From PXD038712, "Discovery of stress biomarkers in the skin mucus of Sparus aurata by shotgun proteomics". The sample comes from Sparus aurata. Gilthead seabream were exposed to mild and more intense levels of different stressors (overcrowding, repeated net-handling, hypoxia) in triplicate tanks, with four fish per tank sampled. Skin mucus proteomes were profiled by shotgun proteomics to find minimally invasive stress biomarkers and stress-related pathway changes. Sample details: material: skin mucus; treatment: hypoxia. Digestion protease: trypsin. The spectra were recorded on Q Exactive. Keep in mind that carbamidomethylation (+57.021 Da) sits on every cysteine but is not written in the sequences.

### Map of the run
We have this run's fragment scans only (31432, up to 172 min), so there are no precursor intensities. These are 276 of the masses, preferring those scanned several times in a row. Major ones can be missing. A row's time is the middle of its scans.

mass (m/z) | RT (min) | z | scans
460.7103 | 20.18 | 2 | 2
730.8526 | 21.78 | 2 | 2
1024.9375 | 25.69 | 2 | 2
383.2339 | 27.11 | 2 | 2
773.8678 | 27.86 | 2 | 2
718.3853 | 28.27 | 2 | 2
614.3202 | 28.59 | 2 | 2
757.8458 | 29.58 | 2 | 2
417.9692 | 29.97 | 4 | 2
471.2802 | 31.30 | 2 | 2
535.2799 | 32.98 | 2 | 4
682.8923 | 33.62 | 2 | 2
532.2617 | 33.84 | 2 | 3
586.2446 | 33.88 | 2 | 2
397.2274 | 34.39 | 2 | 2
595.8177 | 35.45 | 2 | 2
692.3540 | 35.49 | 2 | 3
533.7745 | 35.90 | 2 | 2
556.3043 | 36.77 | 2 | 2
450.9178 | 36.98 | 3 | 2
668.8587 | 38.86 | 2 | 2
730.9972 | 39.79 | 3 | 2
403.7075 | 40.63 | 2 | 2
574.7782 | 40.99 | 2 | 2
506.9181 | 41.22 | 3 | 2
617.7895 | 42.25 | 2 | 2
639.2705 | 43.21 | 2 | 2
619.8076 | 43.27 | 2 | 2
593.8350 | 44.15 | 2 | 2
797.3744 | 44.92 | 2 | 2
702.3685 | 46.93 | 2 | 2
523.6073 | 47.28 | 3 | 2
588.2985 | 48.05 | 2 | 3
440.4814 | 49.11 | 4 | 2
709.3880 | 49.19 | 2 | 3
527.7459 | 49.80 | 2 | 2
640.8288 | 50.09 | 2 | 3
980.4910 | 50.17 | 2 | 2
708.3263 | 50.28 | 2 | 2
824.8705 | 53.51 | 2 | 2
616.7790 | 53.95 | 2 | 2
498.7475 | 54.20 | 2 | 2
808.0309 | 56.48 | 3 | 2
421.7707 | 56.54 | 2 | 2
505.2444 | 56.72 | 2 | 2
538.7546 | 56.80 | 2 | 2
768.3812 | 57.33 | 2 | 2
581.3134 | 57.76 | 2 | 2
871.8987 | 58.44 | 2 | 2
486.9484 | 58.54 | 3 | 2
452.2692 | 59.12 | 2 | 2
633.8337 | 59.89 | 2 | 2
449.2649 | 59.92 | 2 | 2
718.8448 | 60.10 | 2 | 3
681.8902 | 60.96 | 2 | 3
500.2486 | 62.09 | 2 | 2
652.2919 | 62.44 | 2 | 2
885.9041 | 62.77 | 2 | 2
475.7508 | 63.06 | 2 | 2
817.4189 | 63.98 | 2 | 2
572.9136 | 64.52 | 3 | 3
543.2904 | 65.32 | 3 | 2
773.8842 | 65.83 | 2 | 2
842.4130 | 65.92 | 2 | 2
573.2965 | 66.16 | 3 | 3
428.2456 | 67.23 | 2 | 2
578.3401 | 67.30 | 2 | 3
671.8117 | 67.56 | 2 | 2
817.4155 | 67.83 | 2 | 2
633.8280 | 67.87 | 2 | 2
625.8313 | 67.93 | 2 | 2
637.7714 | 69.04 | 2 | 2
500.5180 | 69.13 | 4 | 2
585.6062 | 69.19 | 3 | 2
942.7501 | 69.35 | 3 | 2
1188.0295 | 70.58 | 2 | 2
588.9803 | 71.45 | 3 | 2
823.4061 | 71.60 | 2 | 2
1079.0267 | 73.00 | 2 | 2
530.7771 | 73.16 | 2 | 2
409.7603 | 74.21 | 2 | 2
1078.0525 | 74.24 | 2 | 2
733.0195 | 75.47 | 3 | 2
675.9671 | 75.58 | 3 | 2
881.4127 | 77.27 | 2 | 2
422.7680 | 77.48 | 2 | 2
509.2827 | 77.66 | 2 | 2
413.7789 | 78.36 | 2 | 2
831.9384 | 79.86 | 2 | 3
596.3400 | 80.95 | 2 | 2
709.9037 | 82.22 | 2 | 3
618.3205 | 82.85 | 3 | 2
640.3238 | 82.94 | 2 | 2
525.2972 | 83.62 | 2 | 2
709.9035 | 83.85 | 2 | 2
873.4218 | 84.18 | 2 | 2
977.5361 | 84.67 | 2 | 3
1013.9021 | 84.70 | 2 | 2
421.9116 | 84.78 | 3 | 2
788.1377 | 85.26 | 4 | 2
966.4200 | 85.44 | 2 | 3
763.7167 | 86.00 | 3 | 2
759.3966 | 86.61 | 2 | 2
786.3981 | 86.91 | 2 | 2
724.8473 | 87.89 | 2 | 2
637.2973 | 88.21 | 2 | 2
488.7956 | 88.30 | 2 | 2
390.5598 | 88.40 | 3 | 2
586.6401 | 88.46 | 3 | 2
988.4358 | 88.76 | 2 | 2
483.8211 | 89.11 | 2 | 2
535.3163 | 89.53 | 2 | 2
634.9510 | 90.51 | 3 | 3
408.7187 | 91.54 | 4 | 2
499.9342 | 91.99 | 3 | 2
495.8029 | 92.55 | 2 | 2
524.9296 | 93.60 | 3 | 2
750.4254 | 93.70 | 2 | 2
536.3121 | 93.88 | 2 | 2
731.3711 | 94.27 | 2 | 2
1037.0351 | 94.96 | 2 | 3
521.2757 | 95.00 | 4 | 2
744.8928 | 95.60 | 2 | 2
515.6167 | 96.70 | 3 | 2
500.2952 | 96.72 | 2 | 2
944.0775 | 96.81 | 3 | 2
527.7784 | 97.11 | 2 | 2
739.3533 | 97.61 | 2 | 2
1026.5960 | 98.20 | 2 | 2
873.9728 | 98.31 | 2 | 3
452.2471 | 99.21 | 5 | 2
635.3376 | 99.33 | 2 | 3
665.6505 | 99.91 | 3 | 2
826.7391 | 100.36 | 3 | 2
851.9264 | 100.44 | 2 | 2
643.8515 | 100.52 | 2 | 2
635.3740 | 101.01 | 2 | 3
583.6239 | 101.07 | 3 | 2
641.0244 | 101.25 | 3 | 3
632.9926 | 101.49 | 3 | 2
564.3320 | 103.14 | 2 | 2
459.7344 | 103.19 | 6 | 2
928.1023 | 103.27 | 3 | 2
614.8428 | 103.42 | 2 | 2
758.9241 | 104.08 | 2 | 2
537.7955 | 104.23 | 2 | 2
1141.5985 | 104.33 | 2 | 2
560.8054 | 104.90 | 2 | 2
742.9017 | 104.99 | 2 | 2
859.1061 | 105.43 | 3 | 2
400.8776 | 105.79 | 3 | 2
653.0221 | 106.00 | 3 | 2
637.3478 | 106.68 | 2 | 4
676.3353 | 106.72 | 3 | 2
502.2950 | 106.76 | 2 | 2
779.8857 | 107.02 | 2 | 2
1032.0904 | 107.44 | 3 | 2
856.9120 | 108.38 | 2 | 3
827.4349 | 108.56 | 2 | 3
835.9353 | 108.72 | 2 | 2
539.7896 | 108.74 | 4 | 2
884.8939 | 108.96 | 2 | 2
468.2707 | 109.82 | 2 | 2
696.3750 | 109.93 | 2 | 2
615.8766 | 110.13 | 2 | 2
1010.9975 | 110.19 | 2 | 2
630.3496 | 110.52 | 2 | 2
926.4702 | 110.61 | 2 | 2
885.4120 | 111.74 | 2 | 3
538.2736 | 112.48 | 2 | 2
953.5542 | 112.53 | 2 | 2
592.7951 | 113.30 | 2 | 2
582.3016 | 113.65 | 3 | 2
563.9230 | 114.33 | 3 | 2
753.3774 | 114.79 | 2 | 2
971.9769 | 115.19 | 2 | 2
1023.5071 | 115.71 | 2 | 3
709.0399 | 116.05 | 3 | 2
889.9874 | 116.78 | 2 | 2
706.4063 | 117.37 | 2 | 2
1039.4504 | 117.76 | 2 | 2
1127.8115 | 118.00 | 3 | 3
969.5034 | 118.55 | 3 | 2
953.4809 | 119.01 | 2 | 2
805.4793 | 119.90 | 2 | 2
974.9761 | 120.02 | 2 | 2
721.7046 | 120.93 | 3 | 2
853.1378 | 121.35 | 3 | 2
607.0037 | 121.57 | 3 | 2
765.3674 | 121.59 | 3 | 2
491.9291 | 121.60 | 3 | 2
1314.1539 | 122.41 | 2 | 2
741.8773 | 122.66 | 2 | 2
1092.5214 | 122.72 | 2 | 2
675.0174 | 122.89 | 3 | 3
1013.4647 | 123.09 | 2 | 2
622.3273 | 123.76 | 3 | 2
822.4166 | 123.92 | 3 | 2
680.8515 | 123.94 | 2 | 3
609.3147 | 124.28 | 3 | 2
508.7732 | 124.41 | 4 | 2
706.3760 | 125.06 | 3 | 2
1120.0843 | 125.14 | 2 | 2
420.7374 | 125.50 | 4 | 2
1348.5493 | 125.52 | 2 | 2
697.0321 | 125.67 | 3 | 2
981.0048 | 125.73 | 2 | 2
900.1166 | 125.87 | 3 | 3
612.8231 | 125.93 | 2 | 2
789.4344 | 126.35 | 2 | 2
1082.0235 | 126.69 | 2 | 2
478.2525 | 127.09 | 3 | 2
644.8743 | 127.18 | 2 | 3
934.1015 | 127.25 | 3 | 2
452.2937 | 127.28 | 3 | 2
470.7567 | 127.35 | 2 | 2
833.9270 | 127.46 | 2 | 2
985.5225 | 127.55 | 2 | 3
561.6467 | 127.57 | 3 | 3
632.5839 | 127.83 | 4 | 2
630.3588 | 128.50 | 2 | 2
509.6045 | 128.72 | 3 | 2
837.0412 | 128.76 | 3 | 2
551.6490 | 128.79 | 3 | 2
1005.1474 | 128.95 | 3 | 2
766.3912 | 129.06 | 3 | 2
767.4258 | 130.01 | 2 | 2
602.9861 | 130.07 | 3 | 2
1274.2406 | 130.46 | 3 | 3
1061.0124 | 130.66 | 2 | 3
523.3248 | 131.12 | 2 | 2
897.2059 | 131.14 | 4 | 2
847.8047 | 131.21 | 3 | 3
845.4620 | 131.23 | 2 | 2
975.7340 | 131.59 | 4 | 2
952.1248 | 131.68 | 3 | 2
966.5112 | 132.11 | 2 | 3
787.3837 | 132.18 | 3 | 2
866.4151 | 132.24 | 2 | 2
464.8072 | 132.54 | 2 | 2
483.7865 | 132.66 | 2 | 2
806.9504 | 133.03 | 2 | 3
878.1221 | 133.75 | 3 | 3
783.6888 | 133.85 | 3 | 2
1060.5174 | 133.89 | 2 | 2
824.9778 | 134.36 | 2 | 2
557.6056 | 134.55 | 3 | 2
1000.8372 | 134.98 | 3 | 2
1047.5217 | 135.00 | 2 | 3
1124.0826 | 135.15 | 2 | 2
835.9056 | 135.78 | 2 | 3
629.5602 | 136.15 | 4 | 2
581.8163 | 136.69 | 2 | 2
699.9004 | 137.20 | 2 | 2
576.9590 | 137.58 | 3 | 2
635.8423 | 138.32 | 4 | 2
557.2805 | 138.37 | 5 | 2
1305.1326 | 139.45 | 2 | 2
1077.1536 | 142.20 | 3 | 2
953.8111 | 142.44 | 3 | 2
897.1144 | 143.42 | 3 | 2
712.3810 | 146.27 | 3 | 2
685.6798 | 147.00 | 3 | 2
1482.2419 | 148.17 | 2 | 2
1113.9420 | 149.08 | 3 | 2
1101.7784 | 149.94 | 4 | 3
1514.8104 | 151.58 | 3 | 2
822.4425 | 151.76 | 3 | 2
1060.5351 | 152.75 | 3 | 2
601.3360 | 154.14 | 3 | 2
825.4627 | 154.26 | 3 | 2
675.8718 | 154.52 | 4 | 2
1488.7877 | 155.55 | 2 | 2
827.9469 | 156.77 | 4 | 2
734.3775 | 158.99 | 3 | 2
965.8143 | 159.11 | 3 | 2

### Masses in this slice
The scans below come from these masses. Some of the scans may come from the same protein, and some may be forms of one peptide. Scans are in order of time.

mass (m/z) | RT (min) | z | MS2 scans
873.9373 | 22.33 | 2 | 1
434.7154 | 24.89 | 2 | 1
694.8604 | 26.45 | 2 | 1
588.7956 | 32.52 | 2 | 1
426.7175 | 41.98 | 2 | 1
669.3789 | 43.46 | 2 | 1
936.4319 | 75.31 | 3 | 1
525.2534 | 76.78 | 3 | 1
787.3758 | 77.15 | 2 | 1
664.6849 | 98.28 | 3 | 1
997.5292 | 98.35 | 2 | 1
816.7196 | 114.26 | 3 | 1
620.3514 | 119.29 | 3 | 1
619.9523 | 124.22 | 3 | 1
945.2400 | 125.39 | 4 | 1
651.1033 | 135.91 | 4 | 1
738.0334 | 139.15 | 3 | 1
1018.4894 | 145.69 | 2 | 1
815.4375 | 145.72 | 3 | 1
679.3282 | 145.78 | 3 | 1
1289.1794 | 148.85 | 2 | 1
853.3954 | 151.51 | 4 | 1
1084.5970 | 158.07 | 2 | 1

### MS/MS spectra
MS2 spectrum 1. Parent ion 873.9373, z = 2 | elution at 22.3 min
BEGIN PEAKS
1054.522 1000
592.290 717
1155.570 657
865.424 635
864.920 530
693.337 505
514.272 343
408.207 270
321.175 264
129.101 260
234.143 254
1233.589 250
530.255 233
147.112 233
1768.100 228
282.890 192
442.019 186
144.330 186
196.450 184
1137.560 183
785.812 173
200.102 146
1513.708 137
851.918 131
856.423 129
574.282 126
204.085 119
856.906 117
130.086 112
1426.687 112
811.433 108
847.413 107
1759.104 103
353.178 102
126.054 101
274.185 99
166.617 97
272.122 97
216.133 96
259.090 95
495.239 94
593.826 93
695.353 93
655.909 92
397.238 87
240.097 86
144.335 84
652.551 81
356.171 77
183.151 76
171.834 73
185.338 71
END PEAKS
Fragment matches:
ion	m/z
y1	147.112
y2	234.143
y3	321.175
y4	408.207
y5	495.239
y6	592.290
y7	693.337
y12	1233.589
y13++	695.353
b2	200.102
b5	514.272
b8	811.433
b10	1054.522
b11	1155.570
b14	1426.687
b15	1513.708
y1-H2O	129.101
y1-NH3	130.086
y2-H2O	216.133
y6-H2O	574.282
b11-H2O	1137.560
precursor-H2O++	864.920
precursor-NH3++	865.424
internal PSS	272.122
Peptide call: AQTGRPSLQDTPSSSSK
Certainty: near certain, 99%

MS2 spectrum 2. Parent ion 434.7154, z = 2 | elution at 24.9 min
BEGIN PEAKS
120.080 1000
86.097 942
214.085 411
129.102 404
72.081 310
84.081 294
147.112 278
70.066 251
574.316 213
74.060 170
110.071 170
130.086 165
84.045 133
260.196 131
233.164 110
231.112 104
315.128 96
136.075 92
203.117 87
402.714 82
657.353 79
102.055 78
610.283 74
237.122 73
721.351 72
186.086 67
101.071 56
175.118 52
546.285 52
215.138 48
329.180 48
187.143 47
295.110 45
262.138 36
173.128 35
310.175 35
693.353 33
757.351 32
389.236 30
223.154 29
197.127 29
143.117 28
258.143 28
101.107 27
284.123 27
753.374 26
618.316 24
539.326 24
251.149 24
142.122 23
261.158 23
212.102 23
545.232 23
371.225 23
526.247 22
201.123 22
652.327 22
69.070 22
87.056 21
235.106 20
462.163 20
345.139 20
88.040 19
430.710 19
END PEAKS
Fragment matches:
ion	m/z
y1	147.112
y2	260.196
y3	389.236
y5	574.316
y6	721.351
b2	295.110
y1-H2O	129.102
y1-NH3	130.086
y3-H2O	371.225
y6-CH4SO	657.353
b2-CH4SO	231.112
b5-CH4SO	545.232
precursor-CH4SO++	402.714
internal GQ	186.086
internal GQE	315.128
internal M[+15.9949]GQE	462.163
imm. E-H2O	84.045
imm. K-NH3	84.081
imm. L/I	86.097
imm. Q	101.071
imm. K	101.107
imm. E	102.055
imm. F	120.080
Peptide call: FM[+15.9949]GQELK
Certainty: near certain, 99%

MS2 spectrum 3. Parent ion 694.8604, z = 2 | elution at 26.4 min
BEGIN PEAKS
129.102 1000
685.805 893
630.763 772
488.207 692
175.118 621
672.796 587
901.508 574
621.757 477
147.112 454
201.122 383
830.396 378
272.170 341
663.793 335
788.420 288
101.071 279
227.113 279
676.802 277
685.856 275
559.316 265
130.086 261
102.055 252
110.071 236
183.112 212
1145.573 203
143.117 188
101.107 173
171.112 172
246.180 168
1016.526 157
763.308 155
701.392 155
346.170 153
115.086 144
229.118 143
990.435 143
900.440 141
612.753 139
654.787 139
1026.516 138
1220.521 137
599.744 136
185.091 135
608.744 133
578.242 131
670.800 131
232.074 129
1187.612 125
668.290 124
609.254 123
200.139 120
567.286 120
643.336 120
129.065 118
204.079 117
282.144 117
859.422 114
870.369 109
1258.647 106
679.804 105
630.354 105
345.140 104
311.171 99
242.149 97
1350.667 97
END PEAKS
Fragment matches:
ion	m/z
y1	175.118
y5	559.316
y6	630.354
y7	701.392
y8	788.420
y9	901.508
y10	1016.526
y11	1145.573
b4	488.207
b8	830.396
b10	1026.516
y3-NH3	346.170
b2-NH3	227.113
precursor-H2O++	685.856
imm. E	102.055
Peptide call: SREDLSAAPVSTR
Certainty: near certain, 99%

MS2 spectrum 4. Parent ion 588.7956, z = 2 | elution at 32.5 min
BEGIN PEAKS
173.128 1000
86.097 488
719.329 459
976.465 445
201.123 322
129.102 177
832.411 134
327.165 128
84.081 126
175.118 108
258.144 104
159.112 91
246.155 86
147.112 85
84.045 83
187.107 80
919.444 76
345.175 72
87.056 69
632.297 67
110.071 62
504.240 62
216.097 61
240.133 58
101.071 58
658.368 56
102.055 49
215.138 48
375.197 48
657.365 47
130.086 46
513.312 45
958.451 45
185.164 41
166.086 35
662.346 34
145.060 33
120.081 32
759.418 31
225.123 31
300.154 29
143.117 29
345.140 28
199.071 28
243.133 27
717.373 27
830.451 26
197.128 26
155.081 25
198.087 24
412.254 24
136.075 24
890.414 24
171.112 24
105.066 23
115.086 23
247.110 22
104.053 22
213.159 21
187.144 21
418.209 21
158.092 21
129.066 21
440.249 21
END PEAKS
Fragment matches:
ion	m/z
y1	175.118
y2	246.155
y3	375.197
y4	504.240
y5	632.297
y6	719.329
y7	832.411
y8	919.444
y9	976.465
b2	201.123
b3	258.144
b4	345.175
y1-NH3	158.092
y9-H2O	958.451
b3-H2O	240.133
b4-H2O	327.165
b5-H2O	440.249
a2	173.128
internal LG-CO	143.117
internal GS	145.060
internal LG	171.112
internal SQ-H2O	198.087
internal SQ	216.097
internal SQE	345.140
imm. E-H2O	84.045
imm. L/I	86.097
imm. Q	101.071
imm. E	102.055
Peptide call: SLGSISQEEAR
Certainty: near certain, 99%

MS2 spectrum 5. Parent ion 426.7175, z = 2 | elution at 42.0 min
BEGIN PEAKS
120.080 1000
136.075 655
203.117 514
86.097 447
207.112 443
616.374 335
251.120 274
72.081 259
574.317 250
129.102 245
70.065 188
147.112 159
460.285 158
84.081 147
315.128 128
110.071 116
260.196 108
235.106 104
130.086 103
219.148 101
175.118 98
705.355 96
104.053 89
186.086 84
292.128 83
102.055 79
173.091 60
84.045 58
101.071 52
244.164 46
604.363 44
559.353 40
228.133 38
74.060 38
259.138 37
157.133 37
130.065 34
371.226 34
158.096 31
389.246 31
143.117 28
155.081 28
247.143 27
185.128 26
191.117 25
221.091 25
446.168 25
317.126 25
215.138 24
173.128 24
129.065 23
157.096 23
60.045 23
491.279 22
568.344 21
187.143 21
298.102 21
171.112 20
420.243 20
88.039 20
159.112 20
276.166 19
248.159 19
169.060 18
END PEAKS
Compared with scan 2, the neutral mass is about 16.00 Da lighter. Recurring here: scan 2's y1, y2 and y5. Shifted by that mass: scan 2's y6 to 705.355.
Fragment matches:
ion	m/z
y1	147.112
y2	260.196
y5	574.317
y6	705.355
y1-H2O	129.102
y1-NH3	130.086
y3-H2O	371.226
a2	251.120
internal GQE	315.128
internal MGQ	317.126
internal MGQE	446.168
imm. E-H2O	84.045
imm. K-NH3	84.081
imm. L/I	86.097
imm. Q	101.071
imm. E	102.055
imm. M	104.053
imm. F	120.080
Peptide call: FMGQELK
Certainty: near certain, 99%
Probable second peptide in the scan: AYGVALTR (2+), giving y1 175.118, b2 235.106, y2 276.166, b3 292.128, y3 389.246, y4 460.285, y5 559.353, y6 616.374

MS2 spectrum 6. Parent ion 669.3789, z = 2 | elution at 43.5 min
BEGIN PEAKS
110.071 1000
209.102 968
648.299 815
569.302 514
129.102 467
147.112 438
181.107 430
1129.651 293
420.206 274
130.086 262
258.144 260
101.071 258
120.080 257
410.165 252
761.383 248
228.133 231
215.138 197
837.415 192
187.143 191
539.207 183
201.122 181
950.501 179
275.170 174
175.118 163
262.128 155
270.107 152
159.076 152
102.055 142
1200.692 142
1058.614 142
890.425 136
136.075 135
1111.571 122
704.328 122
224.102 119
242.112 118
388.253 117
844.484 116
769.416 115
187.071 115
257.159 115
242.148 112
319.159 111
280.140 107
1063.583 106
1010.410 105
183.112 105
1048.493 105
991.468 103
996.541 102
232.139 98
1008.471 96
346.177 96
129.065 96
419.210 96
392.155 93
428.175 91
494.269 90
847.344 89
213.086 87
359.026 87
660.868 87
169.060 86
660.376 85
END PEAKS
Fragment matches:
ion	m/z
y1	147.112
y2	275.170
y3	388.253
y7	844.484
y9	1058.614
y10	1129.651
y11	1200.692
b2	209.102
b3	280.140
b5	494.269
b8	837.415
b8++	419.210
b9	950.501
b10	1063.583
y1-H2O	129.102
y1-NH3	130.086
y2-H2O	257.159
y2-NH3	258.144
b3-H2O	262.128
b7-H2O++	346.177
a2	181.107
precursor-H2O++	660.376
precursor-NH3++	660.868
internal LS-H2O	183.112
internal TL-CO	187.143
internal LS	201.122
internal TL	215.138
internal QL	242.148
imm. Q	101.071
imm. H	110.071
Peptide call: HAATLSQQLLQK
Certainty: near certain, 99%
Probable second peptide in the scan: EGTGTELPMTGDK (2+), giving b2 187.071, y3 319.159, y4 420.206, y6 648.299, y7 761.383, y8 890.425, y9 991.468, y10 1048.493

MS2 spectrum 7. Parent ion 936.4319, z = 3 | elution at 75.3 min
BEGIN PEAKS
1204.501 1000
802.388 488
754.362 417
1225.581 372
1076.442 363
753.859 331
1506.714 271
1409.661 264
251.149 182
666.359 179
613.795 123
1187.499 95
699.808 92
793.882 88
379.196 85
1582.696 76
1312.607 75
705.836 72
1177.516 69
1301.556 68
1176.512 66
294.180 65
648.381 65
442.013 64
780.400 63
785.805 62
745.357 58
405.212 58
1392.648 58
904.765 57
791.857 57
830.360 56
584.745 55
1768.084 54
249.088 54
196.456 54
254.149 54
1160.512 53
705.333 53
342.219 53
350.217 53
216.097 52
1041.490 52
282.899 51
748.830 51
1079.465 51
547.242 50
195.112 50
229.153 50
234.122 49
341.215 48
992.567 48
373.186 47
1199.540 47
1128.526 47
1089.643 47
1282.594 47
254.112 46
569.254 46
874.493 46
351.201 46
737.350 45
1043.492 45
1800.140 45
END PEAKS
Fragment matches:
ion	m/z
y2	294.180
y5	666.359
y6	780.400
y9	1041.490
y10	1128.526
y11	1225.581
y12	1312.607
y13	1409.661
y13++	705.333
y14	1506.714
y14++	753.859
y15++	802.388
b10	1076.442
b11	1204.501
b12	1301.556
b13++	699.808
b15	1582.696
b15++	791.857
y3-NH3	405.212
y13-NH3	1392.648
y15-NH3++	793.882
a11	1176.512
internal PP	195.112
internal PFQ	373.186
internal PPPS	379.196
y13++ isotope	705.836
y14++ isotope	754.362
a11 isotope	1177.516
Peptide call: GSTESVERDDQPPPSPSSSSNPFQFK
Certainty: very likely, 90%

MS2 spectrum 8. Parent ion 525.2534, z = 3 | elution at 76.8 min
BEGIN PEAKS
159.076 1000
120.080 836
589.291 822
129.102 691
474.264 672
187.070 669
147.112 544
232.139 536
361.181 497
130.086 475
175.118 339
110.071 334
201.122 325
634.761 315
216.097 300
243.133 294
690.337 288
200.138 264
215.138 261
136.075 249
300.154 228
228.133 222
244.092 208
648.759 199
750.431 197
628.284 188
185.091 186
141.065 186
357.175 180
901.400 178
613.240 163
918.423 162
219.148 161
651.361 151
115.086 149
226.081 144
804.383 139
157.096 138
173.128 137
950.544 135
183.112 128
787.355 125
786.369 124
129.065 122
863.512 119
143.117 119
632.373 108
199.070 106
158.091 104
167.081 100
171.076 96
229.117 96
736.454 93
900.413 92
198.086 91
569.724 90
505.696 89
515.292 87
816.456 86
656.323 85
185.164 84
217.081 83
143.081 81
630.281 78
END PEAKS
Fragment matches:
ion	m/z
y1	175.118
y2	232.139
y3	361.181
y4	474.264
y5	589.291
y6	690.337
y7	804.383
y8	918.423
b2	187.070
b3	300.154
b6	656.323
y1-NH3	158.091
y7-H2O	786.369
y7-NH3	787.355
y8-H2O	900.413
y8-NH3	901.400
a2	159.076
internal LEN	357.175
Peptide call: DALENLNNTDIEGR
Certainty: near certain, 99%

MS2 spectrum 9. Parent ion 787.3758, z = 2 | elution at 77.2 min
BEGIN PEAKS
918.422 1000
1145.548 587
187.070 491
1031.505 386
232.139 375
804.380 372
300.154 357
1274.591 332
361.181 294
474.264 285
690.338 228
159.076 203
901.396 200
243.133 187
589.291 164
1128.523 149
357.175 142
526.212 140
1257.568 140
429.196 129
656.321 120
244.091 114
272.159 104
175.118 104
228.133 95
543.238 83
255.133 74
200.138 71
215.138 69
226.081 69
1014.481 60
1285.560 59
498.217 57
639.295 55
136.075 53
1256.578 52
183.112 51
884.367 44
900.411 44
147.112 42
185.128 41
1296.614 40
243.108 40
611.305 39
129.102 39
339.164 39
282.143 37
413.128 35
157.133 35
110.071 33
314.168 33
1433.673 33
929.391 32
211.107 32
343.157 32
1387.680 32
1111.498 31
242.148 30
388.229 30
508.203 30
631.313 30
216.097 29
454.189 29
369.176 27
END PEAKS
Same neutral mass as scan 8, in a different charge state and at about the same time. Shared peaks include that scan's y1, y2, y3, y4, y5, y6, y7 and y8.
Fragment matches:
ion	m/z
y1	175.118
y2	232.139
y3	361.181
y4	474.264
y5	589.291
y6	690.338
y7	804.380
y8	918.422
y9	1031.505
y10	1145.548
y11	1274.591
y12	1387.680
b2	187.070
b3	300.154
b4	429.196
b5	543.238
b6	656.321
y8-H2O	900.411
y8-NH3	901.396
y9-NH3	1014.481
y10-NH3	1128.523
y11-H2O	1256.578
y11-NH3	1257.568
b3-H2O	282.143
b5-NH3	526.212
b6-NH3	639.295
a2	159.076
a3	272.159
internal AL-CO	157.133
internal AL	185.128
internal NL-CO	200.138
internal LE-CO	215.138
internal NT	216.097
internal EN-H2O	226.081
internal NL	228.133
internal LE	243.133
internal EN	244.091
internal ALE	314.168
internal LEN-H2O	339.164
internal LEN	357.175
Peptide call: DALENLNNTDIEGR
Certainty: near certain, 99%

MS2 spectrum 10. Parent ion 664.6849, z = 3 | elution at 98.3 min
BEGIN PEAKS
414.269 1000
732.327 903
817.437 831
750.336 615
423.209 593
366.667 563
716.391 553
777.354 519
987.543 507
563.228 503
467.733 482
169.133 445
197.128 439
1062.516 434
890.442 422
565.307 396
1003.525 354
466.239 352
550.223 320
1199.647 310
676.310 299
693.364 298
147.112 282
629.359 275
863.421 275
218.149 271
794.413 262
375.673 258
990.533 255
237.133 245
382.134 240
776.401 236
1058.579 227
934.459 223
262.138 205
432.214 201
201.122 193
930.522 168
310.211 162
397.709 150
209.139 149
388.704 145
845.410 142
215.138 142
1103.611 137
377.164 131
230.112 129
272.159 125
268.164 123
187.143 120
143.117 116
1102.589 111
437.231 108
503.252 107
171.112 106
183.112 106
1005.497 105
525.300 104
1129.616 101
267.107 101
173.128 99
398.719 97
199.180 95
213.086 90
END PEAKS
Fragment matches:
ion	m/z
y1	147.112
y2	218.149
y4	414.269
y6	629.359
y7	716.391
y8	817.437
y9	930.522
y10	987.543
y11	1058.579
y12	1129.616
y12++	565.307
b2	267.107
b3	382.134
b5	550.223
b7	750.336
b7++	375.673
b8	863.421
b8++	432.214
b9	934.459
b9++	467.733
b10	1005.497
b10++	503.252
b11	1062.516
y2-NH3	201.122
y5-NH3	525.300
b7-H2O	732.327
b7-H2O++	366.667
b8-H2O	845.410
b8-H2O++	423.209
internal GL-CO	143.117
internal PV-CO	169.133
internal GL	171.112
internal LT-CO	187.143
internal PV	197.128
internal DP	213.086
internal LT	215.138
internal PVA	268.164
internal ALS	272.159
Peptide call: HEDPALSLAAGLTSSQPVAK
Certainty: near certain, 99%

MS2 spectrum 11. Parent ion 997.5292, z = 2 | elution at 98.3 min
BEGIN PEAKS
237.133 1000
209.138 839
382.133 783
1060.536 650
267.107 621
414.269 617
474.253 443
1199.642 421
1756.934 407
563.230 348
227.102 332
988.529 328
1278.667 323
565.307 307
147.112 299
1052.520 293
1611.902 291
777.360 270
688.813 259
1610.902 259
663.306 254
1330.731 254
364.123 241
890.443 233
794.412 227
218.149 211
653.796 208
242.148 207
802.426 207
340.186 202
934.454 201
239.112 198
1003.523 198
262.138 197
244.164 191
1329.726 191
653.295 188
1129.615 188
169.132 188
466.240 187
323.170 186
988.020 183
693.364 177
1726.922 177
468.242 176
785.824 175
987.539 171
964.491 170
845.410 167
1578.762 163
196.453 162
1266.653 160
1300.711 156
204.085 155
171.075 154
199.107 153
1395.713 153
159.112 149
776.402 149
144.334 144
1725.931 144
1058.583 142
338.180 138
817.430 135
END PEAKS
Fragment matches:
ion	m/z
y1	147.112
y2	218.149
y4	414.269
y8	817.430
y10	987.539
y11	1058.583
y12	1129.615
y12++	565.307
y14	1329.726
y17	1610.902
y18	1725.931
b2	267.107
b3	382.133
b6	663.306
b9	934.454
b16	1578.762
b3-H2O	364.123
b8-H2O	845.410
a2	239.112
internal AGL	242.148
y14 isotope	1330.731
y17 isotope	1611.902
y18 isotope	1726.922
Peptide call: HEDPALSLAAGLTSSQPVAK as its M+2 isotope
Certainty: near certain, 99%

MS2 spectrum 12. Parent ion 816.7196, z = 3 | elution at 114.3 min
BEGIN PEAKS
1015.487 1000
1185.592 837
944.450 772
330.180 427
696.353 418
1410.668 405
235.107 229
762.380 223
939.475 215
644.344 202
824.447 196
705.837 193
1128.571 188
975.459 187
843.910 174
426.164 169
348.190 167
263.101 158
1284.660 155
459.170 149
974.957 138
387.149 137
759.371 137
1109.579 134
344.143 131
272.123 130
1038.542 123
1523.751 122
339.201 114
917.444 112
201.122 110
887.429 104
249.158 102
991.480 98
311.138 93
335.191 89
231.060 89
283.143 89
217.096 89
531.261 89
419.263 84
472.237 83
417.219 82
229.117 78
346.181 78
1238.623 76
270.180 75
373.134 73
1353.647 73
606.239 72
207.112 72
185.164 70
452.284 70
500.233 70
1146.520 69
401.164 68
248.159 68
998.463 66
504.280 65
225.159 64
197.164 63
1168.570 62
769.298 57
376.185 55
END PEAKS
Fragment matches:
ion	m/z
y2	248.159
y3	335.191
y6	696.353
y7	824.447
y8	939.475
y9	1038.542
y10	1109.579
y11	1238.623
y12	1353.647
y13	1410.668
y13++	705.837
y14	1523.751
y14++	762.380
y15++	843.910
y16++	917.444
y17++	974.957
y20++	1146.520
b3	272.123
b4	387.149
b5	500.233
a5	472.237
internal DDL	344.143
internal GDEA	373.134
internal LDF	376.185
internal DFY	426.164
internal DDLD	459.170
y17++ isotope	975.459
Peptide call: GVDDLDFYIGDEAVDKPTYSTK
Certainty: near certain, 99%

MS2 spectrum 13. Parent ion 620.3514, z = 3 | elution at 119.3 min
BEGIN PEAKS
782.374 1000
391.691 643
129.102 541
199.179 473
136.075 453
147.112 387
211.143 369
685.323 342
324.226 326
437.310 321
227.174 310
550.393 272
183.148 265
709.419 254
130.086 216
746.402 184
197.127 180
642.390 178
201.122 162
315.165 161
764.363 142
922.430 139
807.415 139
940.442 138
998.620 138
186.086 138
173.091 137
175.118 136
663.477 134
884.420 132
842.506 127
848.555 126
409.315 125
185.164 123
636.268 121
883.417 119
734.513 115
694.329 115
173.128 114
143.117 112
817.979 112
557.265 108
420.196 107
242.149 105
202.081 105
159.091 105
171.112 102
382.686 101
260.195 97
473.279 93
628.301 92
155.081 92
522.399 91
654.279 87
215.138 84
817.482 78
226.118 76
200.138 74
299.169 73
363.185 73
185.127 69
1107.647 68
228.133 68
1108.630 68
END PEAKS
Fragment matches:
ion	m/z
y1	147.112
y3	363.185
y5	557.265
y6	628.301
y7	685.323
y8	782.374
y8++	391.691
y9	883.417
y10	940.442
b2	211.143
b3	324.226
b4	437.310
b5	550.393
b6	663.477
b7	734.513
b8	848.555
y1-H2O	129.102
y1-NH3	130.086
y3-H2O++	173.091
y8-H2O	764.363
y8-H2O++	382.686
y10-H2O	922.430
a2	183.148
a4	409.315
a5	522.399
internal PG	155.081
internal IA	185.127
internal AN	186.086
internal LL-CO	199.179
internal PGA	226.118
internal LL	227.174
internal IAN	299.169
internal PGAGH	420.196
y9 isotope	884.420
Peptide call: LPLLLIANAGTPGAGHTDK
Certainty: near certain, 99%

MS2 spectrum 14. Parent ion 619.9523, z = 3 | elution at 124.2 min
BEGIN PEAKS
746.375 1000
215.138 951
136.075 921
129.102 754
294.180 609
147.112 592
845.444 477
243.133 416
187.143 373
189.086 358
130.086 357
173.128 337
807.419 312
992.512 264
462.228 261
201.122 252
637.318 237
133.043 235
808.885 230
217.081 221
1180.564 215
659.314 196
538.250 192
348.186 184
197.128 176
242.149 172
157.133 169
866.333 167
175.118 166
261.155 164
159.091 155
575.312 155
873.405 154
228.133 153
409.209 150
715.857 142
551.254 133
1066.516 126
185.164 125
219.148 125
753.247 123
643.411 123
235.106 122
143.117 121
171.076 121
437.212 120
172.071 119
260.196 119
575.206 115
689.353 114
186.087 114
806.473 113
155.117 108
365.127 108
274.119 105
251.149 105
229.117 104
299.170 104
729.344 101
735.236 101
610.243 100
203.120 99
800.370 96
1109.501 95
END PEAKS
Fragment matches:
ion	m/z
y1	147.112
y2	261.155
y3	348.186
y4	462.228
y5	575.312
y6	689.353
y7	746.375
y8	845.444
y9	992.512
b2	217.081
b7	753.247
b8	866.333
y1-H2O	129.102
y1-NH3	130.086
y7-NH3	729.344
b6-H2O	575.206
b7-H2O	735.236
a2	189.086
internal GFC	365.127
imm. C(cam)	133.043
Peptide call: SEGDGFCLFVGNLNSNK
Certainty: near certain, 99%

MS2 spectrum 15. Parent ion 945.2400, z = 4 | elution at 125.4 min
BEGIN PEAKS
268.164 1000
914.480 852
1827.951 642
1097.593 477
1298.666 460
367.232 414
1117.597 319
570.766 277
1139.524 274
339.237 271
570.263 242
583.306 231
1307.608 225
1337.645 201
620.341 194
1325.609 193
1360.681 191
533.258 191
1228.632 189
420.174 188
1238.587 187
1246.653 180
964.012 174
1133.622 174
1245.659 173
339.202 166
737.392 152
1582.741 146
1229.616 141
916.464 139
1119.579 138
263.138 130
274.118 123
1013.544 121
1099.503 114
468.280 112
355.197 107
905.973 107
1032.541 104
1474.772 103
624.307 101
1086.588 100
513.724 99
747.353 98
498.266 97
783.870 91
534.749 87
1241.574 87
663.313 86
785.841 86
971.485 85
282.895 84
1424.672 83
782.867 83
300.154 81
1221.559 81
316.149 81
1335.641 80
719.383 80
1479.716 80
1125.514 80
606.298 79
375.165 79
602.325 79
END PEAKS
Fragment matches: no assignments
Peptide call: none found

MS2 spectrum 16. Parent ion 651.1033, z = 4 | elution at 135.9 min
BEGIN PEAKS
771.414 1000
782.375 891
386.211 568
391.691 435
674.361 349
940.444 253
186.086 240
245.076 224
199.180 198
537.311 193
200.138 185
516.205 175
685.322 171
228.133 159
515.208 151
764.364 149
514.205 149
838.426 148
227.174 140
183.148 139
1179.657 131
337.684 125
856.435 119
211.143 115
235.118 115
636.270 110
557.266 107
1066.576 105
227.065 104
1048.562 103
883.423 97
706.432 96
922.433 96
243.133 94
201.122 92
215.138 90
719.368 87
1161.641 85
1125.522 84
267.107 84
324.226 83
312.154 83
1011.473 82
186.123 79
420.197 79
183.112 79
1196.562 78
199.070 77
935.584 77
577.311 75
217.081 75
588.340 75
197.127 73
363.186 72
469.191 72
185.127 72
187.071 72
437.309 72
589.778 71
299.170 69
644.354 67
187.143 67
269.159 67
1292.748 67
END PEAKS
Relative to scan 13, the neutral mass is about 742.35 Da heavier. The peaks in common include that scan's y3, y5, y7, y8, y8++, y9 and y10. Moved by the same mass: that scan's b3 to 1066.576 (b10 here), b4 to 1179.657 (b11 here), b5 to 1292.748 (b12 here).
Fragment matches:
ion	m/z
y3	363.186
y5	557.266
y7	685.322
y8	782.375
y8++	391.691
y9	883.423
y10	940.444
y11	1011.473
y12	1125.522
y13	1196.562
b2	245.076
b8	856.435
b10	1066.576
b11	1179.657
b12	1292.748
y8-H2O	764.364
y10-H2O	922.433
y13-H2O++	589.778
b2-H2O	227.065
b4-H2O	469.191
b8-H2O	838.426
b10-H2O	1048.562
b11-H2O	1161.641
a2	217.081
internal GAG	186.086
internal IAN	299.170
internal LPL	324.226
internal PGAGH	420.197
internal LPLL	437.309
Peptide call: EDIEAGKLPLLLIANAGTPGAGHTDK
Certainty: near certain, 99%

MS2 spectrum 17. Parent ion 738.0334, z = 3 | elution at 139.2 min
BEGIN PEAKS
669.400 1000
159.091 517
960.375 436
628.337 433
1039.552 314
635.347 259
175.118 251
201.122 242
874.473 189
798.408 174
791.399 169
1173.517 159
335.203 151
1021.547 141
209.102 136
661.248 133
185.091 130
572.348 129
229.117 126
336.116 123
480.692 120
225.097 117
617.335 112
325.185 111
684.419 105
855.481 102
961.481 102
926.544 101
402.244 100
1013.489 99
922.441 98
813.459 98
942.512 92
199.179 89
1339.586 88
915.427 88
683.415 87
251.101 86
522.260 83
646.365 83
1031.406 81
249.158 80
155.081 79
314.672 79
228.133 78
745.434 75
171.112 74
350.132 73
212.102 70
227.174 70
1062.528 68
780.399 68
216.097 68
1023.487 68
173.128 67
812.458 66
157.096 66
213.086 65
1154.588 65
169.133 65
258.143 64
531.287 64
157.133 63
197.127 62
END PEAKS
Fragment matches:
ion	m/z
y1	175.118
y4	402.244
y6	572.348
y7	669.400
y7++	335.203
y8	855.481
y9	942.512
y11	1154.588
b2	225.097
b5	522.260
b6	635.347
b7	798.408
b10	1173.517
y10-H2O	1021.547
b6-H2O	617.335
b7-H2O	780.399
b12-H2O	1339.586
internal PG	155.081
internal SP-CO	157.096
internal GL	171.112
internal SL-CO	173.128
internal SP	185.091
internal LI-CO	199.179
internal SL	201.122
internal DP	213.086
internal LI	227.174
internal GLG	228.133
internal PGLG	325.185
imm. W	159.091
Peptide call: HSPSLIYMEDPSWPGLGAVR
Certainty: near certain, 99%

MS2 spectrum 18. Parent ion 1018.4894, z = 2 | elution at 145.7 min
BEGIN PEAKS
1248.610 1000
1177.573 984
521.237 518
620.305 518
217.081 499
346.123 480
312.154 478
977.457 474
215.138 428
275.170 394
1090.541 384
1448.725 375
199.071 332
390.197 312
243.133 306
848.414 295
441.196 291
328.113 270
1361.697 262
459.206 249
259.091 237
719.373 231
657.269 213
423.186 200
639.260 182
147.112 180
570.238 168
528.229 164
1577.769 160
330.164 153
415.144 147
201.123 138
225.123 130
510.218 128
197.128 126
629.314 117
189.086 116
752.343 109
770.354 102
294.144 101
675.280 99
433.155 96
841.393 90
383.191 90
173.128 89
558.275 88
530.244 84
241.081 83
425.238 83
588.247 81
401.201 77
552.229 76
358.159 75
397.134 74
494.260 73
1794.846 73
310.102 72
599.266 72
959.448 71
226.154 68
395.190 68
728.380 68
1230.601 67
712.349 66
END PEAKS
Fragment matches:
ion	m/z
y1	147.112
y3	275.170
y4	390.197
y5	521.237
y6	620.305
y7	719.373
y8	848.414
y9	977.457
y10	1090.541
y11	1177.573
y12	1248.610
y13	1361.697
y14	1448.725
y15	1577.769
b2	243.133
b3	330.164
b4	459.206
b5	588.247
b6	675.280
y2-NH3	201.123
y9-H2O	959.448
y12-H2O	1230.601
b2-H2O	225.123
b3-H2O	312.154
b4-H2O	441.196
b5-H2O	570.238
b6-H2O	657.269
b7-H2O	770.354
b8-H2O	841.393
a2	215.138
internal SE-CO	189.086
internal SE-H2O	199.071
internal SE	217.081
internal EE-H2O	241.081
internal EE	259.091
internal SEE-H2O	328.113
internal SEE	346.123
internal EEV	358.159
internal ESLA	401.201
internal SEES	433.155
Peptide call: ELSEESLASLEEVVMDGAK
Certainty: near certain, 99%

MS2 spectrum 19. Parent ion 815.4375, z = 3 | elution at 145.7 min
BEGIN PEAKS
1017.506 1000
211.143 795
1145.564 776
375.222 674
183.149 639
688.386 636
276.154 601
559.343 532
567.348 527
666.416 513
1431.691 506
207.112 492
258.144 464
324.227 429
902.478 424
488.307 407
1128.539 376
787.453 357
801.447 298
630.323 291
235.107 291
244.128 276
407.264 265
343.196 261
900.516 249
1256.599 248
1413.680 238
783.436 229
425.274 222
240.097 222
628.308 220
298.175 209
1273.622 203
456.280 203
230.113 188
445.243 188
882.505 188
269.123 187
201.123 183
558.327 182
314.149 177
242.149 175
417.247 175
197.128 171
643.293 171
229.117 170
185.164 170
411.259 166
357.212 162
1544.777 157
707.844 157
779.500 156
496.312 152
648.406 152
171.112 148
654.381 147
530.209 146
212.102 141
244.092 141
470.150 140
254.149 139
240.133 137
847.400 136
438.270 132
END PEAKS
Fragment matches:
ion	m/z
y2	276.154
y3	375.222
y4	488.307
y5	559.343
y6	688.386
y7	787.453
y8	902.478
y9	1017.506
y10	1145.564
y11	1273.622
y13	1431.691
y14	1544.777
b2	235.107
b4	445.243
b5	558.327
b8	801.447
b9	900.516
y2-H2O	258.144
y3-H2O	357.212
y10-NH3	1128.539
y11-NH3	1256.599
y11-H2O++	628.308
y13-H2O	1413.680
b3-H2O	314.149
b8-H2O	783.436
b9-H2O	882.505
a2	207.112
a4	417.247
internal AV	171.112
internal PL-CO	183.149
internal VE-CO	201.123
internal PL	211.143
internal TQ-H2O	212.102
internal VE	229.117
internal TQ	230.113
internal AAV	242.149
internal QD	244.092
internal TAA	244.128
internal SPL	298.175
internal PLL	324.227
internal TAAV	343.196
internal SPLL	411.259
internal PLLT	425.274
internal PLLTA	496.312
internal PLLTAA	567.348
Peptide call: FSPLLTAAVLGTQQDDVEALVEK
Certainty: near certain, 99%

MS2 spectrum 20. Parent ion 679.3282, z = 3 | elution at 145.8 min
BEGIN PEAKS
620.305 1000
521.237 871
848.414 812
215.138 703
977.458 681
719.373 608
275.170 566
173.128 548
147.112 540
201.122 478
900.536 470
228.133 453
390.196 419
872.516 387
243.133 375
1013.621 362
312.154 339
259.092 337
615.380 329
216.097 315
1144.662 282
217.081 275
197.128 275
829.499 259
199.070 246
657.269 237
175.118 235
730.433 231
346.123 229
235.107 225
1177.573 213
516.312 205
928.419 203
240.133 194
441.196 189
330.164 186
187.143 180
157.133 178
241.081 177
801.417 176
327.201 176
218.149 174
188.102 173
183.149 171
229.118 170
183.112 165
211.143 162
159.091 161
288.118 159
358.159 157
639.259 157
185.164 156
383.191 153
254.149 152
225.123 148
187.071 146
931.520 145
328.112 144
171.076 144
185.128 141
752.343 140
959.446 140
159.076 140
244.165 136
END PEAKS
Same neutral mass as scan 18, in a different charge state and at about the same time. Recurring here: scan 18's y3, y4, y5, y6, y7, y8, y9 and y11.
Fragment matches:
ion	m/z
y1	147.112
y2	218.149
y3	275.170
y4	390.196
y5	521.237
y6	620.305
y7	719.373
y8	848.414
y9	977.458
y11	1177.573
b2	243.133
b3	330.164
y2-NH3	201.122
y9-H2O	959.446
b2-H2O	225.123
b3-H2O	312.154
b4-H2O	441.196
b6-H2O	657.269
b9-H2O	928.419
a2	215.138
internal LA-CO	157.133
internal AS	159.076
internal LA	185.128
internal SE-H2O	199.070
internal SE	217.081
internal EV	229.118
internal EE-H2O	241.081
internal EE	259.092
internal SEE-H2O	328.112
internal SEE	346.123
internal EEV	358.159
Peptide call: ELSEESLASLEEVVMDGAK
Certainty: near certain, 99%

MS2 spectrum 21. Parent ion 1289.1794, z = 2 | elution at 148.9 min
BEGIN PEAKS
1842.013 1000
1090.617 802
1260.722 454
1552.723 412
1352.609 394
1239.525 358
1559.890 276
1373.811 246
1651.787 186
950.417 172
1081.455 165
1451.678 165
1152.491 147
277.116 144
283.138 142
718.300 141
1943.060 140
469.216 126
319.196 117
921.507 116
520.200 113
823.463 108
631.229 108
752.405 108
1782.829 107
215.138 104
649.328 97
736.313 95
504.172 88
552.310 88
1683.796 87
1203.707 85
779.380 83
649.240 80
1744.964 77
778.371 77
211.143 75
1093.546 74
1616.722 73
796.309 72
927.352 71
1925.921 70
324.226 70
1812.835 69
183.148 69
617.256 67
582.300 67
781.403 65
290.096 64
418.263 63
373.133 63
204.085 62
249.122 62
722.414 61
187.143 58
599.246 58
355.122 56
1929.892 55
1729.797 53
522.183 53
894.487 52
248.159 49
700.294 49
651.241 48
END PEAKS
Fragment matches:
ion	m/z
y4	552.310
y6	722.414
y7	823.463
y10	1090.617
y11	1203.707
y12	1260.722
y13	1373.811
y14	1559.890
y16	1744.964
y17	1842.013
y17++	921.507
y18	1943.060
b3	290.096
b5	522.183
b7	736.313
b5-H2O	504.172
b6-H2O	617.256
b7-H2O	718.300
internal LP-CO	183.148
internal TL-CO	187.143
internal LP	211.143
internal TL	215.138
internal PGQ	283.138
internal PGQW	469.216
internal PGQWL	582.300
Peptide call: SDSMTLTPGQWLGLPAVTAVTLYR
Certainty: very likely, 90%
Probable second peptide in the scan: ELGFSSNLLCSSCDLLGEFSLTK (2+), giving y2 248.159, y7 781.403, y8 894.487, y14 1616.722, y15 1729.797

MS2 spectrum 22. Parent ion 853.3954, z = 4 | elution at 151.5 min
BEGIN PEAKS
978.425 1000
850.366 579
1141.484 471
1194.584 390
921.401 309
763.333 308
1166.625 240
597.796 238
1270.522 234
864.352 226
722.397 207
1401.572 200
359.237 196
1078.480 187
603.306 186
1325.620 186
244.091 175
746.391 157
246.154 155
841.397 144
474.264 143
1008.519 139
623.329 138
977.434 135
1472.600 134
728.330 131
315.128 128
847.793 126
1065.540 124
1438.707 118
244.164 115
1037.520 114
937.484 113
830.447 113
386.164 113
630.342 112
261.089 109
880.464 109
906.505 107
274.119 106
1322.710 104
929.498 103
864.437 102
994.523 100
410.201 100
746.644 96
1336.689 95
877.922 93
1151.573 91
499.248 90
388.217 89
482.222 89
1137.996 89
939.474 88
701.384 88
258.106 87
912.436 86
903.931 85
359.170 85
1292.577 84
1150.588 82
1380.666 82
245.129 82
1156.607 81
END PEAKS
Fragment matches: no assignments
Peptide call: none found

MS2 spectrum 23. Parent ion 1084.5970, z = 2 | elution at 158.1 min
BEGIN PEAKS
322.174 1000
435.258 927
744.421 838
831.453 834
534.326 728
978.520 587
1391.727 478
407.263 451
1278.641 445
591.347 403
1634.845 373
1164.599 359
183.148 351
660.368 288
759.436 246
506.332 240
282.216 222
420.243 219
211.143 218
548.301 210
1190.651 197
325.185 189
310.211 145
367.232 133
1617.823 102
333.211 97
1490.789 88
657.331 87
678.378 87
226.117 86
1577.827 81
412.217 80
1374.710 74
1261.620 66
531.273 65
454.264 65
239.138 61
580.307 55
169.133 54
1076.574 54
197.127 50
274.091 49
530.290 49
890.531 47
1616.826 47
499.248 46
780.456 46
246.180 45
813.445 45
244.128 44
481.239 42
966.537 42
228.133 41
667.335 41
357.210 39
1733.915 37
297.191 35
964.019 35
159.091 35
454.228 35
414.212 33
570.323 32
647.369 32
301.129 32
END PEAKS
Fragment matches:
ion	m/z
y2	246.180
y3	333.211
y4	420.243
y5	548.301
y6	647.369
y7	744.421
y8	831.453
y9	978.520
y10	1164.599
y11	1278.641
y12	1391.727
y13	1490.789
y14	1577.827
y15	1634.845
y16	1733.915
b3	322.174
b4	435.258
b5	534.326
b6	591.347
b7	678.378
b9	890.531
b11	1190.651
y5-H2O	530.290
y5-NH3	531.273
y8-H2O	813.445
y11-NH3	1261.620
y12-NH3	1374.710
y15-H2O	1616.826
y15-NH3	1617.823
y18-NH3++	964.019
b7-H2O	660.368
b8-H2O	759.436
a2	197.127
a4	407.263
a5	506.332
internal LP-CO	183.148
internal LP	211.143
internal VGS-H2O	226.117
internal LN	228.133
internal VGS	244.128
internal NW	301.129
internal PLV	310.211
internal PVQ	325.185
internal LVGS	357.210
internal PLVG	367.232
internal SPVQ	412.217
internal LNW	414.212
internal PLVGS	454.264
internal PVQSS	499.248
imm. W	159.091
Peptide call: [-17.0265]-QLPLVGSVLNWFSPVQSSVK
Certainty: very likely, 90%

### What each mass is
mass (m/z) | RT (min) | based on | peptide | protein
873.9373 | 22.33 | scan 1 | AQTGRPSLQDTPSSSSK | PDXDC1
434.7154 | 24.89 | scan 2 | FM[+15.9949]GQELK | ncl
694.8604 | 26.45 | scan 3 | SREDLSAAPVSTR | TJP2
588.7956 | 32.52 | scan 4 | SLGSISQEEAR | ECI2
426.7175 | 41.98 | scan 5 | FMGQELK | ncl
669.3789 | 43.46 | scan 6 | HAATLSQQLLQK | PDXDC1
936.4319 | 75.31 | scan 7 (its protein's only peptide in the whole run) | GSTESVERDDQPPPSPSSSSNPFQFK | si:ch211-152p11.4 (rests on one peptide)
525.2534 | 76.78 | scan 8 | DALENLNNTDIEGR | ncl
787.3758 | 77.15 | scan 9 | DALENLNNTDIEGR | ncl
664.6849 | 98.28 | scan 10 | HEDPALSLAAGLTSSQPVAK | PDXDC1
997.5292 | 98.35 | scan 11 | HEDPALSLAAGLTSSQPVAK as its M+2 isotope | PDXDC1
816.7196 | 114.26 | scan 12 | GVDDLDFYIGDEAVDKPTYSTK | a variant or close relative of Uncharacterized protein (A0A671WX96)
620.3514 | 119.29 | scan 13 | LPLLLIANAGTPGAGHTDK | PDXDC1
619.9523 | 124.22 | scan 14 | SEGDGFCLFVGNLNSNK | ncl
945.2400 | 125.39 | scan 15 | unknown | -
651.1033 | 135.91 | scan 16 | EDIEAGKLPLLLIANAGTPGAGHTDK | PDXDC1
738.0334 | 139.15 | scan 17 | HSPSLIYMEDPSWPGLGAVR | PDXDC1
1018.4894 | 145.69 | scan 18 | ELSEESLASLEEVVMDGAK | NOP56
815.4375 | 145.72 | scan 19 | FSPLLTAAVLGTQQDDVEALVEK | PDXDC1
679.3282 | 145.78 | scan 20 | ELSEESLASLEEVVMDGAK | NOP56
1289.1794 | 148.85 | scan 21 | SDSMTLTPGQWLGLPAVTAVTLYR | PDXDC1
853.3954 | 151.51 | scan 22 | unknown | -
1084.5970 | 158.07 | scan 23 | [-17.0265]-QLPLVGSVLNWFSPVQSSVK | PDXDC1

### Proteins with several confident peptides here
- Scans 1, 6, 10, 11, 13, 16, 17, 19, 21 and 23: 9 peptides of Pyridoxal-dependent decarboxylase domain-containing protein 1 (PDXDC1, A0A671V460). These scans cover residues 223-248, 288-331, 355-366, 448-470, 495-514, 630-649 and 671-687 of its 785 residues.
- Scans 2, 5, 8, 9 and 14: 3 peptides of Nucleolin (ncl, A0A671Z3U5). These scans cover residues 263-279, 332-338 and 499-512 of its 694 residues.